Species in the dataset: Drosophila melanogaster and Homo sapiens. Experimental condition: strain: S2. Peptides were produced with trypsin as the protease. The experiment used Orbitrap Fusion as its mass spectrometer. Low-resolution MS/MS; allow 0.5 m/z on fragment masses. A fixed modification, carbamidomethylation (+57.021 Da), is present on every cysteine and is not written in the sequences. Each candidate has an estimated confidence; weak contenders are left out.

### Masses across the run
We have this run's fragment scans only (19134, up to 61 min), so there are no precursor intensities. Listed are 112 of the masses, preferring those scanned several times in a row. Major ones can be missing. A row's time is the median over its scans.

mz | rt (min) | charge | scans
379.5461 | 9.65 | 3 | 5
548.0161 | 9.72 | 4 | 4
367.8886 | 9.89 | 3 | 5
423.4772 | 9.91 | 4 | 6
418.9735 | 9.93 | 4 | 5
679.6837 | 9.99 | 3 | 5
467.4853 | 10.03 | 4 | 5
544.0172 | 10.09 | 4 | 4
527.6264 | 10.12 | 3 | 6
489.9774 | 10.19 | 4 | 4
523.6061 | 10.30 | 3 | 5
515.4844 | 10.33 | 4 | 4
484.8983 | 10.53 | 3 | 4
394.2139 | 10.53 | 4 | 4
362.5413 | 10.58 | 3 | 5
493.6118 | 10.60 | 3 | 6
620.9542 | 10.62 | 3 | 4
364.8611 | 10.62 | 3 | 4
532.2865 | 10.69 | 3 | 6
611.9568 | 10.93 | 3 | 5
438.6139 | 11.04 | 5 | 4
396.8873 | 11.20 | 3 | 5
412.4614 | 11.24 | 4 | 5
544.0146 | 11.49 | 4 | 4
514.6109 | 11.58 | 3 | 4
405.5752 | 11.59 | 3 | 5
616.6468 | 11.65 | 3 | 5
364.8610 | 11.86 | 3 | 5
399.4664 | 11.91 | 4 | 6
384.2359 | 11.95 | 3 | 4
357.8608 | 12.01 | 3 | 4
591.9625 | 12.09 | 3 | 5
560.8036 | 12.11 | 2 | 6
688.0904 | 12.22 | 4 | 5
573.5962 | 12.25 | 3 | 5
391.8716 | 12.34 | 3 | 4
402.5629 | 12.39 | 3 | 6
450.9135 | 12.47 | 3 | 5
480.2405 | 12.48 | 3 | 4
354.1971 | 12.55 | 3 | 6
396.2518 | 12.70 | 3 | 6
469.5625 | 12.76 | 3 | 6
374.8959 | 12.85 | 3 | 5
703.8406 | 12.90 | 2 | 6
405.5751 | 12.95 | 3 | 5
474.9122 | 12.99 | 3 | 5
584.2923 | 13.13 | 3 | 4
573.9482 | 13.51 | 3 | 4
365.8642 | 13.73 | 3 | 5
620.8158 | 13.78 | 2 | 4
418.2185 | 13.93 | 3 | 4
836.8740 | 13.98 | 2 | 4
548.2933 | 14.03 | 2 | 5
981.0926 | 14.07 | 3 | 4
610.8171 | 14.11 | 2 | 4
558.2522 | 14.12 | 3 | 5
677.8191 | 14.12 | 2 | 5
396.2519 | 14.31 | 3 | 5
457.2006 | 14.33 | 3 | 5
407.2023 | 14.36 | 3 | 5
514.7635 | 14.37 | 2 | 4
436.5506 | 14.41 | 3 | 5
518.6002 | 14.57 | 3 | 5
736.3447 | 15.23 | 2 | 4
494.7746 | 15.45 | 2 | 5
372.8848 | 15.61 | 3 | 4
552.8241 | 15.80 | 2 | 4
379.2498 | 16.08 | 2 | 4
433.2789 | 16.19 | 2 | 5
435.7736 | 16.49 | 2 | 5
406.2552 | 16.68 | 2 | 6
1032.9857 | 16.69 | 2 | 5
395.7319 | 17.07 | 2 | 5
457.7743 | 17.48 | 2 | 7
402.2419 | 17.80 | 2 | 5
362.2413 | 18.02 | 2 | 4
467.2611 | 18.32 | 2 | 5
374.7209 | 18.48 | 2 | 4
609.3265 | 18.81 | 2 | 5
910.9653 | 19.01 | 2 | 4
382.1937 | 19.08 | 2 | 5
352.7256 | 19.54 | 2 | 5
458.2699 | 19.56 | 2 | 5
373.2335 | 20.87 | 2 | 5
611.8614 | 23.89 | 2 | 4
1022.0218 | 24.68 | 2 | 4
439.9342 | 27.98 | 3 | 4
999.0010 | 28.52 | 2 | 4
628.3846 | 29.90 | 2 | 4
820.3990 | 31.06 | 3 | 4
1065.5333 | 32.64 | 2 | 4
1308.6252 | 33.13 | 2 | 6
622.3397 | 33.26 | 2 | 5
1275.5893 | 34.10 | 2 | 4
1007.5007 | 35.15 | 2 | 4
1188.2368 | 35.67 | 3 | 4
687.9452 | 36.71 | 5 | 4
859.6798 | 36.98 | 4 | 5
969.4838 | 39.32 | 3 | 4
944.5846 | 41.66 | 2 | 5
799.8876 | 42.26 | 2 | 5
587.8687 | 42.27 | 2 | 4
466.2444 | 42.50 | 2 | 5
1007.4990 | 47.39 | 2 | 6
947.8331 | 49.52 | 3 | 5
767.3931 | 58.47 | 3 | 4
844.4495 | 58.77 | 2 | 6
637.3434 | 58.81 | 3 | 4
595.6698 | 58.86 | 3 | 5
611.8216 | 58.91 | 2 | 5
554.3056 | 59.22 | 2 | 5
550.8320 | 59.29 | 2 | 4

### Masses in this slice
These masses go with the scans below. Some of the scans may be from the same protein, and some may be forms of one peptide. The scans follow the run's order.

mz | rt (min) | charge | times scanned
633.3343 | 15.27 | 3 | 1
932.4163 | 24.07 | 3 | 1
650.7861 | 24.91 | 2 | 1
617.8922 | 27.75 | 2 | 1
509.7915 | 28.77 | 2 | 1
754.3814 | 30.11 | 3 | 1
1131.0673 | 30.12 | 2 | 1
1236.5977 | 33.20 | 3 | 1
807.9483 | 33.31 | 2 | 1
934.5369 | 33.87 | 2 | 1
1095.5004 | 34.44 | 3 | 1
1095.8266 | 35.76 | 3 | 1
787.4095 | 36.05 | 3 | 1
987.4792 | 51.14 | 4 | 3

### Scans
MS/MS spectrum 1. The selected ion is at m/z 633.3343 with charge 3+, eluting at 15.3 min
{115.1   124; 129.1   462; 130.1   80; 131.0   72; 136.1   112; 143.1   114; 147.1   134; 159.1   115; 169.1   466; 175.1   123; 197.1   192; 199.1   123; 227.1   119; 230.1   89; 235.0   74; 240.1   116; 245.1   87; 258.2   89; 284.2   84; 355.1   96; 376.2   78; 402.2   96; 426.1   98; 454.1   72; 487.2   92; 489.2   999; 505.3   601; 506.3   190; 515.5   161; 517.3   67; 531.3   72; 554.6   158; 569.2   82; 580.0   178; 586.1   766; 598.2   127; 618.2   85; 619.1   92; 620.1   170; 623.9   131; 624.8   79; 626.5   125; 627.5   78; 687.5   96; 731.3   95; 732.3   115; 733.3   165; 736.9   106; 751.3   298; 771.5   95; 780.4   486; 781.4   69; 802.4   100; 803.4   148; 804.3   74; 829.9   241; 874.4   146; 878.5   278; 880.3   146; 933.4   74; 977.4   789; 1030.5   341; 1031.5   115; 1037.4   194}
Identified fragments: 147.1 = y1 +K, 505.3 = y5, 620.1 = y6 +D, 733.3 = y7 +L, 933.4 = y9 +TV, 1030.5 = y10 +P, 580.0 = y11++ +K, 780.4 = y15++, 829.9 = y16++ +V, 878.5 = y17++ +P, 586.1 = y17+++, 143.1 = b2 +AA, 240.1 = b3 +P, 426.1 = b5 +VS, 129.1 = y1-H2O, 487.2 = y5-H2O, 771.5 = y15-H2O++, 115.1 = a2, 736.9 = y14++ or b15-H2O++, 506.3 = y5 isotope, 1031.5 = y10 isotope
What it could be:
1) AAPVSNAEKPTVLDPSSSK [high, 99%]
From: FI18136p1 (Dmel\CG12877, Q2PDP6)

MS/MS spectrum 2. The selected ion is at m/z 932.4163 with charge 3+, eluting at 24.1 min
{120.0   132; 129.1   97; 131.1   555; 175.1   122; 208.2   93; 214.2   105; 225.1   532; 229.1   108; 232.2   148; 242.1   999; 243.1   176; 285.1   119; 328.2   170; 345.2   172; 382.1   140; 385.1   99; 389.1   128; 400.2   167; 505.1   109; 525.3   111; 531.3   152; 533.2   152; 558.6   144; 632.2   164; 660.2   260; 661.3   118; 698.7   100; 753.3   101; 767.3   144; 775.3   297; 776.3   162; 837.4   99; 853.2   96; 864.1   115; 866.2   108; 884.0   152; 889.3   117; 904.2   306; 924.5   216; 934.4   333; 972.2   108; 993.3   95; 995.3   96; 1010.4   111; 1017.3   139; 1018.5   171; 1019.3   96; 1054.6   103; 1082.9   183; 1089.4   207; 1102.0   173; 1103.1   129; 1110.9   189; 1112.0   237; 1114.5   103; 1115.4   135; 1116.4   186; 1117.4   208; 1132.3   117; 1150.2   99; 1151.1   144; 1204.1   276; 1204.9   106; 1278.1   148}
Identified fragments: 175.1 = y1 +R, 232.2 = y2 +G, 345.2 = y3 +I, 531.3 = y5 +GE, 660.2 = y6 +E, 775.3 = y7 +D, 904.2 = y8 +E, 1017.3 = y9 +L, 1132.3 = y10 +D, 1018.5 = y18++, 1082.9 = y20++ +GA, 1110.9 = y21++ +G, 1204.1 = y23++ +GE, 242.1 = b2 +LQ, 389.1 = b3 +F, 632.2 = b6 +GEG, 1114.5 = y10-H2O, 1115.4 = y10-NH3, 1102.0 = y21-H2O++, 225.1 = b2-NH3, 120.0 = F immonium, 661.3 = y6 isotope, 776.3 = y7 isotope
What it could be:
1) LQFGEGGANTHTFTSDDLEDEGEIGR [high, 99%]
From: mitogen-activated protein kinase kinase (Mkk4, Q7KPK6)

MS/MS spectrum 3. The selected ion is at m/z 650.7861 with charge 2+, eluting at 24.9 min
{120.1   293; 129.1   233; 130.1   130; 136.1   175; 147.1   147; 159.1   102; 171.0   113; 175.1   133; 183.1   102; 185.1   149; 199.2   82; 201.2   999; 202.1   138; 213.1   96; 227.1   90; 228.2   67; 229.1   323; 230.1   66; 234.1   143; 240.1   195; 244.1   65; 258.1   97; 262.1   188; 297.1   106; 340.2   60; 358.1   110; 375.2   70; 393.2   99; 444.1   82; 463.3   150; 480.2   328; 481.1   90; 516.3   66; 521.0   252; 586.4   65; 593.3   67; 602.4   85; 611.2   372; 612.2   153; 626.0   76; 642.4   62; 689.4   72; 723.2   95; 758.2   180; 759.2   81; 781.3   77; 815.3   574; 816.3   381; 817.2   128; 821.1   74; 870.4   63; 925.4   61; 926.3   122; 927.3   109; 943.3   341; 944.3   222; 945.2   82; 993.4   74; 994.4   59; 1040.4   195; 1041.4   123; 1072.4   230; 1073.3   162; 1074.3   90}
Identified fragments: 175.1 = y1 +R, 262.1 = y2 +S, 393.2 = y3 +M, 480.2 = y4 +S, 611.2 = y5 +M, 758.2 = y6 +F, 815.3 = y7 +G, 943.3 = y8 +Q, 1072.4 = y9 +E, 229.1 = b2 +DI, 358.1 = b3 +E, 244.1 = y2-H2O, 375.2 = y3-H2O, 925.4 = y8-H2O, 926.3 = y8-NH3, 340.2 = b3-H2O, 201.2 = a2, 120.1 = F immonium, 481.1 = y4 isotope, 612.2 = y5 isotope, 759.2 = y6 isotope, 816.3 = y7 isotope, 944.3 = y8 isotope, 1073.3 = y9 isotope
What it could be:
1) DIEQGFMSMSR [high, 99%]
From: Dynamin (shi, P27619)

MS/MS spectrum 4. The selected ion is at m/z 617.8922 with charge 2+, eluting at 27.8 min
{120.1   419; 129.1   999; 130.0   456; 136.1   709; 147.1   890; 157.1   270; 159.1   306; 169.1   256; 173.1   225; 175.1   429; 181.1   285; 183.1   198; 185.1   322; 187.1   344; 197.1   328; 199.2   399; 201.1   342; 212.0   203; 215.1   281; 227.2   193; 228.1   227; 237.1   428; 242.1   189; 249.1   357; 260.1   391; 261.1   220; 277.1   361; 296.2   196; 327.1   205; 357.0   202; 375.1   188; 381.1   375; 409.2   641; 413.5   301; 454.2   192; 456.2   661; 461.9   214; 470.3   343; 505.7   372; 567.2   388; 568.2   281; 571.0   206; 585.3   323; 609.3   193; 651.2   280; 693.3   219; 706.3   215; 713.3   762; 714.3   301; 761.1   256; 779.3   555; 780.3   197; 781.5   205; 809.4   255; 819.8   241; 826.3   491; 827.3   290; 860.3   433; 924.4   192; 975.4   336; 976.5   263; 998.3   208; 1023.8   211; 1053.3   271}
Identified fragments: 147.1 = y1 +K, 260.1 = y2 +I, 456.2 = y4 +PV, 585.3 = y5 +E, 713.3 = y6 +K, 826.3 = y7 +L, 470.3 = y8++ +L, 505.7 = y9++ +A, 296.2 = b3 +[Gln->pyro-Glu]-QIA, 409.2 = b4 +L, 779.3 = b7 +LKE, 975.4 = b9 +PV, 129.1 = y1-H2O, 242.1 = y2-H2O, 809.4 = y7-NH3, 197.1 = a2, 714.3 = y6 isotope, 780.3 = b7 isotope, 827.3 = y7 isotope, 976.5 = b9 isotope
What it could be:
1) [Gln->pyro-Glu]-QIALLKEPVIK [high, 99%]
From: Dynamin (shi, P27619)

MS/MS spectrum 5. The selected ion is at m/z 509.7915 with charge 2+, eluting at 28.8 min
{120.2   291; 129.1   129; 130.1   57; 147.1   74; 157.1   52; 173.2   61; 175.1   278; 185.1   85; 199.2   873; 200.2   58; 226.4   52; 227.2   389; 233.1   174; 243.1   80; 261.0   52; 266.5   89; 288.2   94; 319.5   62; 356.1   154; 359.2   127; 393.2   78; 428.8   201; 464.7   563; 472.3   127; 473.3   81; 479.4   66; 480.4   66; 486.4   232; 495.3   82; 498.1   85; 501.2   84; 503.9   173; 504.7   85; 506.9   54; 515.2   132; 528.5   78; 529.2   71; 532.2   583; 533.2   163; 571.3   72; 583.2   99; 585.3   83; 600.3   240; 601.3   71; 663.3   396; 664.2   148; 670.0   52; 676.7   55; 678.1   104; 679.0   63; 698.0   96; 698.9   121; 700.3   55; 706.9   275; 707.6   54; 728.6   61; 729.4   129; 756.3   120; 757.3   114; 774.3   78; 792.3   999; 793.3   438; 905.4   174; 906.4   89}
Identified fragments: 175.1 = y1 +R, 288.2 = y2 +I, 532.2 = y4 +PF, 663.3 = y5 +M, 792.3 = y6 +E, 905.4 = y7 +L, 227.2 = b2 +LL, 356.1 = b3 +E, 157.1 = y1-H2O, 515.2 = y4-NH3, 774.3 = y6-H2O, 199.2 = a2, 120.2 = F immonium, 533.2 = y4 isotope, 664.2 = y5 isotope, 793.3 = y6 isotope, 906.4 = y7 isotope
What it could be:
1) LLEMPFIR [high, 99%]
From: mitogen-activated protein kinase kinase (Mkk4, Q7KPK6)

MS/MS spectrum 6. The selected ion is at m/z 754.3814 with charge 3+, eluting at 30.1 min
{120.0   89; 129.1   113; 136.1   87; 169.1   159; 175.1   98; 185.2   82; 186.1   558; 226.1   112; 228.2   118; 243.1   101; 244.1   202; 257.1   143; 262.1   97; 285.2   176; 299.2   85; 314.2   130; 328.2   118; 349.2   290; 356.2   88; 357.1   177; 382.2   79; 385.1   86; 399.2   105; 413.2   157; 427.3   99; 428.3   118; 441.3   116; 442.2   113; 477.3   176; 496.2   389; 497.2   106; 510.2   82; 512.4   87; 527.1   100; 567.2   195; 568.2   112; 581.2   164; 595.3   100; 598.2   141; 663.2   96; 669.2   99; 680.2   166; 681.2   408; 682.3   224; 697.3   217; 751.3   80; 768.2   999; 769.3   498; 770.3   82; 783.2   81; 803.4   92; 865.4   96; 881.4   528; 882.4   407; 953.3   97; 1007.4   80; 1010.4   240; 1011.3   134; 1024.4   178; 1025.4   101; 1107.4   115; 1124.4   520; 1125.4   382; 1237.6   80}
Identified fragments: 262.1 = y2 +SR, 349.2 = y3 +S, 496.2 = y4 +F, 567.2 = y5 +A, 681.2 = y6 +N, 768.2 = y7 +S, 881.4 = y8 +L, 441.3 = y8++, 1010.4 = y9 +E, 1124.4 = y10 +N, 1237.6 = y11 +I, 186.1 = b2 +GQ, 285.2 = b3 +V, 399.2 = b4 +N, 527.1 = b5 +Q, 598.2 = b6 +A, 697.3 = b7 +V, 953.3 = b10 +GQA, 1024.4 = b11 +A, 244.1 = y2-H2O, 751.3 = y7-NH3, 1107.4 = y10-NH3, 382.2 = b4-NH3, 510.2 = b5-NH3, 581.2 = b6-NH3, 680.2 = b7-NH3, 865.4 = b9-NH3, 257.1 = a3, 175.1 = y1 or y3++, 120.0 = F immonium, 497.2 = y4 isotope, 682.3 = y6 isotope, 769.3 = y7 isotope, 1011.3 = y9 isotope, 1025.4 = b11 isotope, 1125.4 = y10 isotope
What it could be:
1) GQVNQAVGQAAINELSNAFSSR [high, 99%]
From: Dynamin (shi, P27619)

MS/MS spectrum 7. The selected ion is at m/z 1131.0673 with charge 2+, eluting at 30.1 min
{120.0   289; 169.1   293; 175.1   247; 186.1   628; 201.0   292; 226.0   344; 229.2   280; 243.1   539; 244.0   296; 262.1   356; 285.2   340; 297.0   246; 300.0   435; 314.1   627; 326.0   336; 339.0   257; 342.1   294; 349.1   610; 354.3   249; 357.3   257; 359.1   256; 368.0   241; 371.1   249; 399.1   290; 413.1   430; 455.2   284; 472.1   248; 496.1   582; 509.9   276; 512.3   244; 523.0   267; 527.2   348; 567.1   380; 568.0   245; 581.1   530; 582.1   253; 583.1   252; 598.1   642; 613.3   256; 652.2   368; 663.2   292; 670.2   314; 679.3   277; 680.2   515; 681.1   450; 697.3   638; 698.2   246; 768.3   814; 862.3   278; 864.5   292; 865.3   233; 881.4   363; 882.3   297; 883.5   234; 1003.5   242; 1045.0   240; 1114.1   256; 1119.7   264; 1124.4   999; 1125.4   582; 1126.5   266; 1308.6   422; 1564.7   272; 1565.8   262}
Same neutral mass as scan 6, in a different charge state and at about the same time. Shared peaks include scan 6's b7, y2, y3, y4, y5, y7, y8 and y10.
Identified fragments: 175.1 = y1 +R, 262.1 = y2 +S, 349.1 = y3 +S, 496.1 = y4 +F, 567.1 = y5 +A, 768.3 = y7 +SN, 881.4 = y8 +L, 1124.4 = y10 +NE, 1308.6 = y12 +AI, 1564.7 = y15 +GQA, 186.1 = b2 +GQ, 285.2 = b3 +V, 399.1 = b4 +N, 527.2 = b5 +Q, 598.1 = b6 +A, 697.3 = b7 +V, 169.1 = b2-NH3, 679.3 = b7-H2O, 680.2 = b7-NH3, 371.1 = a4, 120.0 = F immonium, 698.2 = b7 isotope, 1125.4 = y10 isotope, 1565.8 = y15 isotope
What it could be:
1) GQVNQAVGQAAINELSNAFSSR [high, 99%]
From: Dynamin (shi, P27619)

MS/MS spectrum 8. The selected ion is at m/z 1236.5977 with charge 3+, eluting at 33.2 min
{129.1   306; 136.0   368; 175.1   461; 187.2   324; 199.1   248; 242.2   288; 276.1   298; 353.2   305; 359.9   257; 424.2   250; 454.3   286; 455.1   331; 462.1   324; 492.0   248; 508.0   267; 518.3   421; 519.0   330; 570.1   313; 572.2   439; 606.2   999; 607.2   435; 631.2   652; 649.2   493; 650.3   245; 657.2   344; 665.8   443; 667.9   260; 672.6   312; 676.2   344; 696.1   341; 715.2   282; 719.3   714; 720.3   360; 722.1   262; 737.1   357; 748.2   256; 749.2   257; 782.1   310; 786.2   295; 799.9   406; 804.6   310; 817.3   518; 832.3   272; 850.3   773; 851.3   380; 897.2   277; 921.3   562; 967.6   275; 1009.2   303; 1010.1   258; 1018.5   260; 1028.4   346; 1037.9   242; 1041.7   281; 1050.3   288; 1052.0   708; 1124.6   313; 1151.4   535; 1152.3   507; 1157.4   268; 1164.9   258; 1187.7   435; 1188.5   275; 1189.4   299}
Identified fragments: 175.1 = y1 +R, 276.1 = y2 +T, 606.2 = y5 +SNE, 719.3 = y6 +L, 850.3 = y7 +M, 921.3 = y8 +A, 1050.3 = y9 +E, 1151.4 = y10 +T, 786.2 = y14++, 1189.4 = y21++, 187.2 = b2 +SV, 649.2 = b6, 748.2 = b7 +V, 665.8 = b12++, 1018.5 = b18++, 832.3 = y7-H2O, 631.2 = b6-H2O, 136.0 = Y immonium, 607.2 = y5 isotope, 650.3 = b6 isotope, 720.3 = y6 isotope, 851.3 = y7 isotope
What it could be:
1) SVYDALVKPDNQIVDYNTTYSGITEAMLSNETR [high, 99%]
From: FI18136p1 (Dmel\CG12877, Q2PDP6)

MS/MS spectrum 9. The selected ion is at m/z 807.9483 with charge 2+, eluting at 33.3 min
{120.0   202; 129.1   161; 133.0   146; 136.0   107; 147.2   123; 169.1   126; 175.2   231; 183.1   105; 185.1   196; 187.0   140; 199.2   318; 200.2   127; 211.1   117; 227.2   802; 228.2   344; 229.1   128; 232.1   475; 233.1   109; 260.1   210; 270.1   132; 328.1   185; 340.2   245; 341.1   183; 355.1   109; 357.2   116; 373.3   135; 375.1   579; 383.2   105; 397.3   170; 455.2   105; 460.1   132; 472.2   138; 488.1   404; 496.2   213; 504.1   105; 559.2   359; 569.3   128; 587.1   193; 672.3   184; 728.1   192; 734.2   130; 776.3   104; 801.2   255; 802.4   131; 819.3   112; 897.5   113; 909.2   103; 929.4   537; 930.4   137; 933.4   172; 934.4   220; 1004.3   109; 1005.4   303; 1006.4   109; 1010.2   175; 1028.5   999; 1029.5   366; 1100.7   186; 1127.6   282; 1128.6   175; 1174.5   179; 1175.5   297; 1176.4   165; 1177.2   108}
Identified fragments: 175.2 = y1 +R, 373.3 = y3 +VV, 472.2 = y4 +V, 559.2 = y5 +S, 672.3 = y6 +L, 929.4 = y8 +QE, 1028.5 = y9 +V, 1127.6 = y10 +V, 728.1 = y13++ +VDL, 260.1 = b2 +CV, 375.1 = b3 +D, 488.1 = b4 +L, 587.1 = b5 +V, 355.1 = y3-H2O, 455.2 = y4-NH3, 133.0 = a1, 232.1 = a2, 460.1 = a4, 930.4 = y8 isotope, 1029.5 = y9 isotope, 1128.6 = y10 isotope
What it could be:
1) CVDLVVQELSVVVR [high, 99%]
From: Dynamin (shi, P27619)

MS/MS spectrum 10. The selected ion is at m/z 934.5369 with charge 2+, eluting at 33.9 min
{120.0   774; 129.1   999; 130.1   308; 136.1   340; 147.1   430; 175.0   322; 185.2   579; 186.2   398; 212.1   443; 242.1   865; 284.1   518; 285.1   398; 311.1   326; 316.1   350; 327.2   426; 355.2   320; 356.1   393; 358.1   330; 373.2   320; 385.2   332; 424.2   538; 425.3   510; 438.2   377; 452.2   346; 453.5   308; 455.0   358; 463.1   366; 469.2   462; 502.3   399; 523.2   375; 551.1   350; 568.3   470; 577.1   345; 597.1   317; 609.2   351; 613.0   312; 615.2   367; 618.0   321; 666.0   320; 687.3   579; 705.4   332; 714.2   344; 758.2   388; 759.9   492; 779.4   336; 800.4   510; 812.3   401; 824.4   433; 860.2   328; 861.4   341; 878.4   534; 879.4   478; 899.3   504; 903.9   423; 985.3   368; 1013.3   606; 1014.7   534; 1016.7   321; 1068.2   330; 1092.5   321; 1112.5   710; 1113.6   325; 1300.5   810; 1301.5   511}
Identified fragments: 147.1 = y1 +K, 373.2 = y3 +II, 502.3 = y4 +E, 687.3 = y6 +NA, 800.4 = y7 +I, 1112.5 = y10 +VNV, 1300.5 = y12 +GM, 185.2 = b2 +LA, 242.1 = b3 +G, 355.2 = b4 +L, 469.2 = b5 +N, 568.3 = b6 +V, 452.2 = b5-NH3, 1113.6 = y10 isotope, 1301.5 = y12 isotope
What it could be:
1) LAGLNVGMVNVINAEIIK [high, 99%]
From: Protein Gawky (gw, Q8SY33)

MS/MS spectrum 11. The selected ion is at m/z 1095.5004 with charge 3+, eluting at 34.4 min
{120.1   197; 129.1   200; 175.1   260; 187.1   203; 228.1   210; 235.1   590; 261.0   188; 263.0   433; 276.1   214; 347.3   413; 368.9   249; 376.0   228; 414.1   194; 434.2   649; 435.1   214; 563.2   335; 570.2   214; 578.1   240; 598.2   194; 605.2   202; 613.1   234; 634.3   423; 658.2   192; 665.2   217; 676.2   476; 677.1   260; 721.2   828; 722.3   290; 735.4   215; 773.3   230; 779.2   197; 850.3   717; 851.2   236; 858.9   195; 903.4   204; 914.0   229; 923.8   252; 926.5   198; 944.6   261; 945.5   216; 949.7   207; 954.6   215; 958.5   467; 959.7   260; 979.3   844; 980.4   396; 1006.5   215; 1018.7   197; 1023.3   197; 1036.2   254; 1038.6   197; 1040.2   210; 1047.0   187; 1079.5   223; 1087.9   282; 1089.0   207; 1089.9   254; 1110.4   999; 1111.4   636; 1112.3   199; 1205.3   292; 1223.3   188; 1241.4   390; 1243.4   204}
Identified fragments: 175.1 = y1 +R, 276.1 = y2 +T, 347.3 = y3 +A, 434.2 = y4 +S, 563.2 = y5 +E, 634.3 = y6 +A, 721.2 = y7 +S, 850.3 = y8 +E, 979.3 = y9 +E, 1110.4 = y10 +M, 1241.4 = y11 +M, 263.0 = b2 +DF, 376.0 = b3 +I, 676.2 = b6 +NGE, 773.3 = b14++, 858.9 = b16++ +GD, 958.5 = b18++ +QA, 658.2 = b6-H2O, 235.1 = a2, 1087.9 = y20++ or b20++, 120.1 = F immonium, 435.1 = y4 isotope, 677.1 = b6 isotope, 722.3 = y7 isotope, 851.2 = y8 isotope, 980.4 = y9 isotope, 1111.4 = y10 isotope
What it could be:
1) DFINGELLAHLYASGDQAQMMEESAESATR [high, 99%]
From: Dynamin (shi, P27619)

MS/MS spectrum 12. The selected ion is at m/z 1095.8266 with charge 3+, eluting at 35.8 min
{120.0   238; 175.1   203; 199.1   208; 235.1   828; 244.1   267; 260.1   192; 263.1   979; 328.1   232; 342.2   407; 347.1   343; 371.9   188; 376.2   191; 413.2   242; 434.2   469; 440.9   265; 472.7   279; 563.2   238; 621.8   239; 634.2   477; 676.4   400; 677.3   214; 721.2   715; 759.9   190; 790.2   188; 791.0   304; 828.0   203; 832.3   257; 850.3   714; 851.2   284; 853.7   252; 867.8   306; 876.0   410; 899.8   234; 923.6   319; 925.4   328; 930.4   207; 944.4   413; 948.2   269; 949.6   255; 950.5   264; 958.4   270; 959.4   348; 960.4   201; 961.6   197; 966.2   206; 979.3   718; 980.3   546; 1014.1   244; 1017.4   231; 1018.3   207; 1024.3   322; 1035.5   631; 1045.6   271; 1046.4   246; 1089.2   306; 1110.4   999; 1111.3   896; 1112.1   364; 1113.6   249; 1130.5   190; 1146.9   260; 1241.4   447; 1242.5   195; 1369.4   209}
Against scan 11, this peptide measures about 0.98 Da heavier. Recurring here: that scan's y4, y5, y6, y7, y8, y9, y10 and y11.
Identified fragments: 175.1 = y1 +R, 347.1 = y3 +AT, 434.2 = y4 +S, 563.2 = y5 +E, 634.2 = y6 +A, 721.2 = y7 +S, 850.3 = y8 +E, 979.3 = y9 +E, 1110.4 = y10 +M, 1241.4 = y11 +M, 1369.4 = y12 +Q, 263.1 = b2 +DF, 376.2 = b3 +I, 790.2 = b7, 923.6 = b17++, 959.4 = b18++ +A, 832.3 = y8-H2O, 1014.1 = b19-H2O++, 235.1 = a2, 120.0 = F immonium, 851.2 = y8 isotope, 980.3 = y9 isotope, 1242.5 = y11 isotope
What it could be:
1) DFIN[Deamidated]GELLAHLYASGDQAQMMEESAESATR [fairly high, 85%]
From: Dynamin (shi, P27619)

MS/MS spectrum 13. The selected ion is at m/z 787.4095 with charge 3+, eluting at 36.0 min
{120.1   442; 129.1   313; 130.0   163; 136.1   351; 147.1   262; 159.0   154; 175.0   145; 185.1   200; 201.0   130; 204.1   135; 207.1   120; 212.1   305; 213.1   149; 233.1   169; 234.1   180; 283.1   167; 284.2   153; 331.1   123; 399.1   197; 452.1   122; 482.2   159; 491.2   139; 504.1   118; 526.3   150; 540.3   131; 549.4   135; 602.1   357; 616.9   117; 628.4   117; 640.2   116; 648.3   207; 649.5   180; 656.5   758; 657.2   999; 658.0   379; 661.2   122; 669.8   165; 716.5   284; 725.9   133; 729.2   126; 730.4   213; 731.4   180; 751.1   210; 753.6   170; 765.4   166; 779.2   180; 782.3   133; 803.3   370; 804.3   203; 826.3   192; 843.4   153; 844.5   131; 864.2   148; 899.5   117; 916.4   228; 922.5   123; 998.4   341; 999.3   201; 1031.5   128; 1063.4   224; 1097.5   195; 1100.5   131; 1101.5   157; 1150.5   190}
Identified fragments: 147.1 = y1 +K, 331.1 = y3 +AI, 602.1 = y6 +PSS, 716.5 = y7 +N, 803.3 = y8 +S, 916.4 = y9 +L, 1063.4 = y10 +F, 1150.5 = y11 +S, 782.3 = b6, 998.4 = b8 +SE, 1097.5 = b9 +V, 549.4 = b9++, 779.2 = b13++, 129.1 = y1-H2O, 899.5 = y9-NH3, 120.1 = F immonium, 159.0 = W immonium, 804.3 = y8 isotope, 999.3 = b8 isotope
What it could be:
1) WRDPNLSEVISFLSNPSSAIK [high, 98%]
From: P120 catenin (p120ctn, Q7PLI0)

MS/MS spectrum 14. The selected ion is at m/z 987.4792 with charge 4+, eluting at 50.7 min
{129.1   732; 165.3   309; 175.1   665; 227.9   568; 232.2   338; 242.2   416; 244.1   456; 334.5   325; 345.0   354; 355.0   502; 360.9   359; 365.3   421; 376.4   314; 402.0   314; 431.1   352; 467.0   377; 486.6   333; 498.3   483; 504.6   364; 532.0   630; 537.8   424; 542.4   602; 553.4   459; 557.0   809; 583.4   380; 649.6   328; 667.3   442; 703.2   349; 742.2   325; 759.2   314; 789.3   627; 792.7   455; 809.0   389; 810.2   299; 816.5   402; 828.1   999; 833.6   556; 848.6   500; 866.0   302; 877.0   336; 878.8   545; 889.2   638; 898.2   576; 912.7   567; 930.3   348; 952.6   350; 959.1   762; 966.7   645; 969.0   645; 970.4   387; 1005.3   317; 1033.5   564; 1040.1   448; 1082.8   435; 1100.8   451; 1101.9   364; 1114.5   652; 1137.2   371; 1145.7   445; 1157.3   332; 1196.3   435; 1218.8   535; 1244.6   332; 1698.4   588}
Identified fragments: -
What it could be: no peptide assigned

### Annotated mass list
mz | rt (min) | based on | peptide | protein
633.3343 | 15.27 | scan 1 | AAPVSNAEKPTVLDPSSSK | FI18136p1 (Q2PDP6)
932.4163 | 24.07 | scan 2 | LQFGEGGANTHTFTSDDLEDEGEIGR | Mkk4
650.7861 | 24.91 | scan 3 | DIEQGFMSMSR | shi
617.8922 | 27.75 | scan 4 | [Gln->pyro-Glu]-QIALLKEPVIK | shi
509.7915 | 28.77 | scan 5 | LLEMPFIR | Mkk4
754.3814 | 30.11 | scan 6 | GQVNQAVGQAAINELSNAFSSR | shi
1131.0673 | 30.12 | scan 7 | GQVNQAVGQAAINELSNAFSSR | shi
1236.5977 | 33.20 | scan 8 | SVYDALVKPDNQIVDYNTTYSGITEAMLSNETR | FI18136p1 (Q2PDP6)
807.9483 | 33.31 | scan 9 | CVDLVVQELSVVVR | shi
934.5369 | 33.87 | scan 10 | LAGLNVGMVNVINAEIIK | gw
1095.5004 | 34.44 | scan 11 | DFINGELLAHLYASGDQAQMMEESAESATR | shi
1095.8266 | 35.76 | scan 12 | DFIN[Deamidated]GELLAHLYASGDQAQMMEESAESATR | shi
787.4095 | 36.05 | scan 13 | WRDPNLSEVISFLSNPSSAIK | p120ctn
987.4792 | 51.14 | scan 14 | not assigned | -

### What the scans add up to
- Scans 1 and 8: 2 peptides of FI18136p1 (Dmel\CG12877, Q2PDP6). These scans cover residues 564-582 and 861-893 of its 991 residues.
- Scans 2 and 5: 2 peptides of mitogen-activated protein kinase kinase (Mkk4, Q7KPK6). These scans cover residues 105-130 and 381-388 of its 424 residues.
- Scans 3, 4, 6, 7, 9, 11 and 12: 5 peptides of Dynamin (shi, P27619). These scans cover residues 412-436, 568-578, 686-715 and 854-875 of its 877 residues.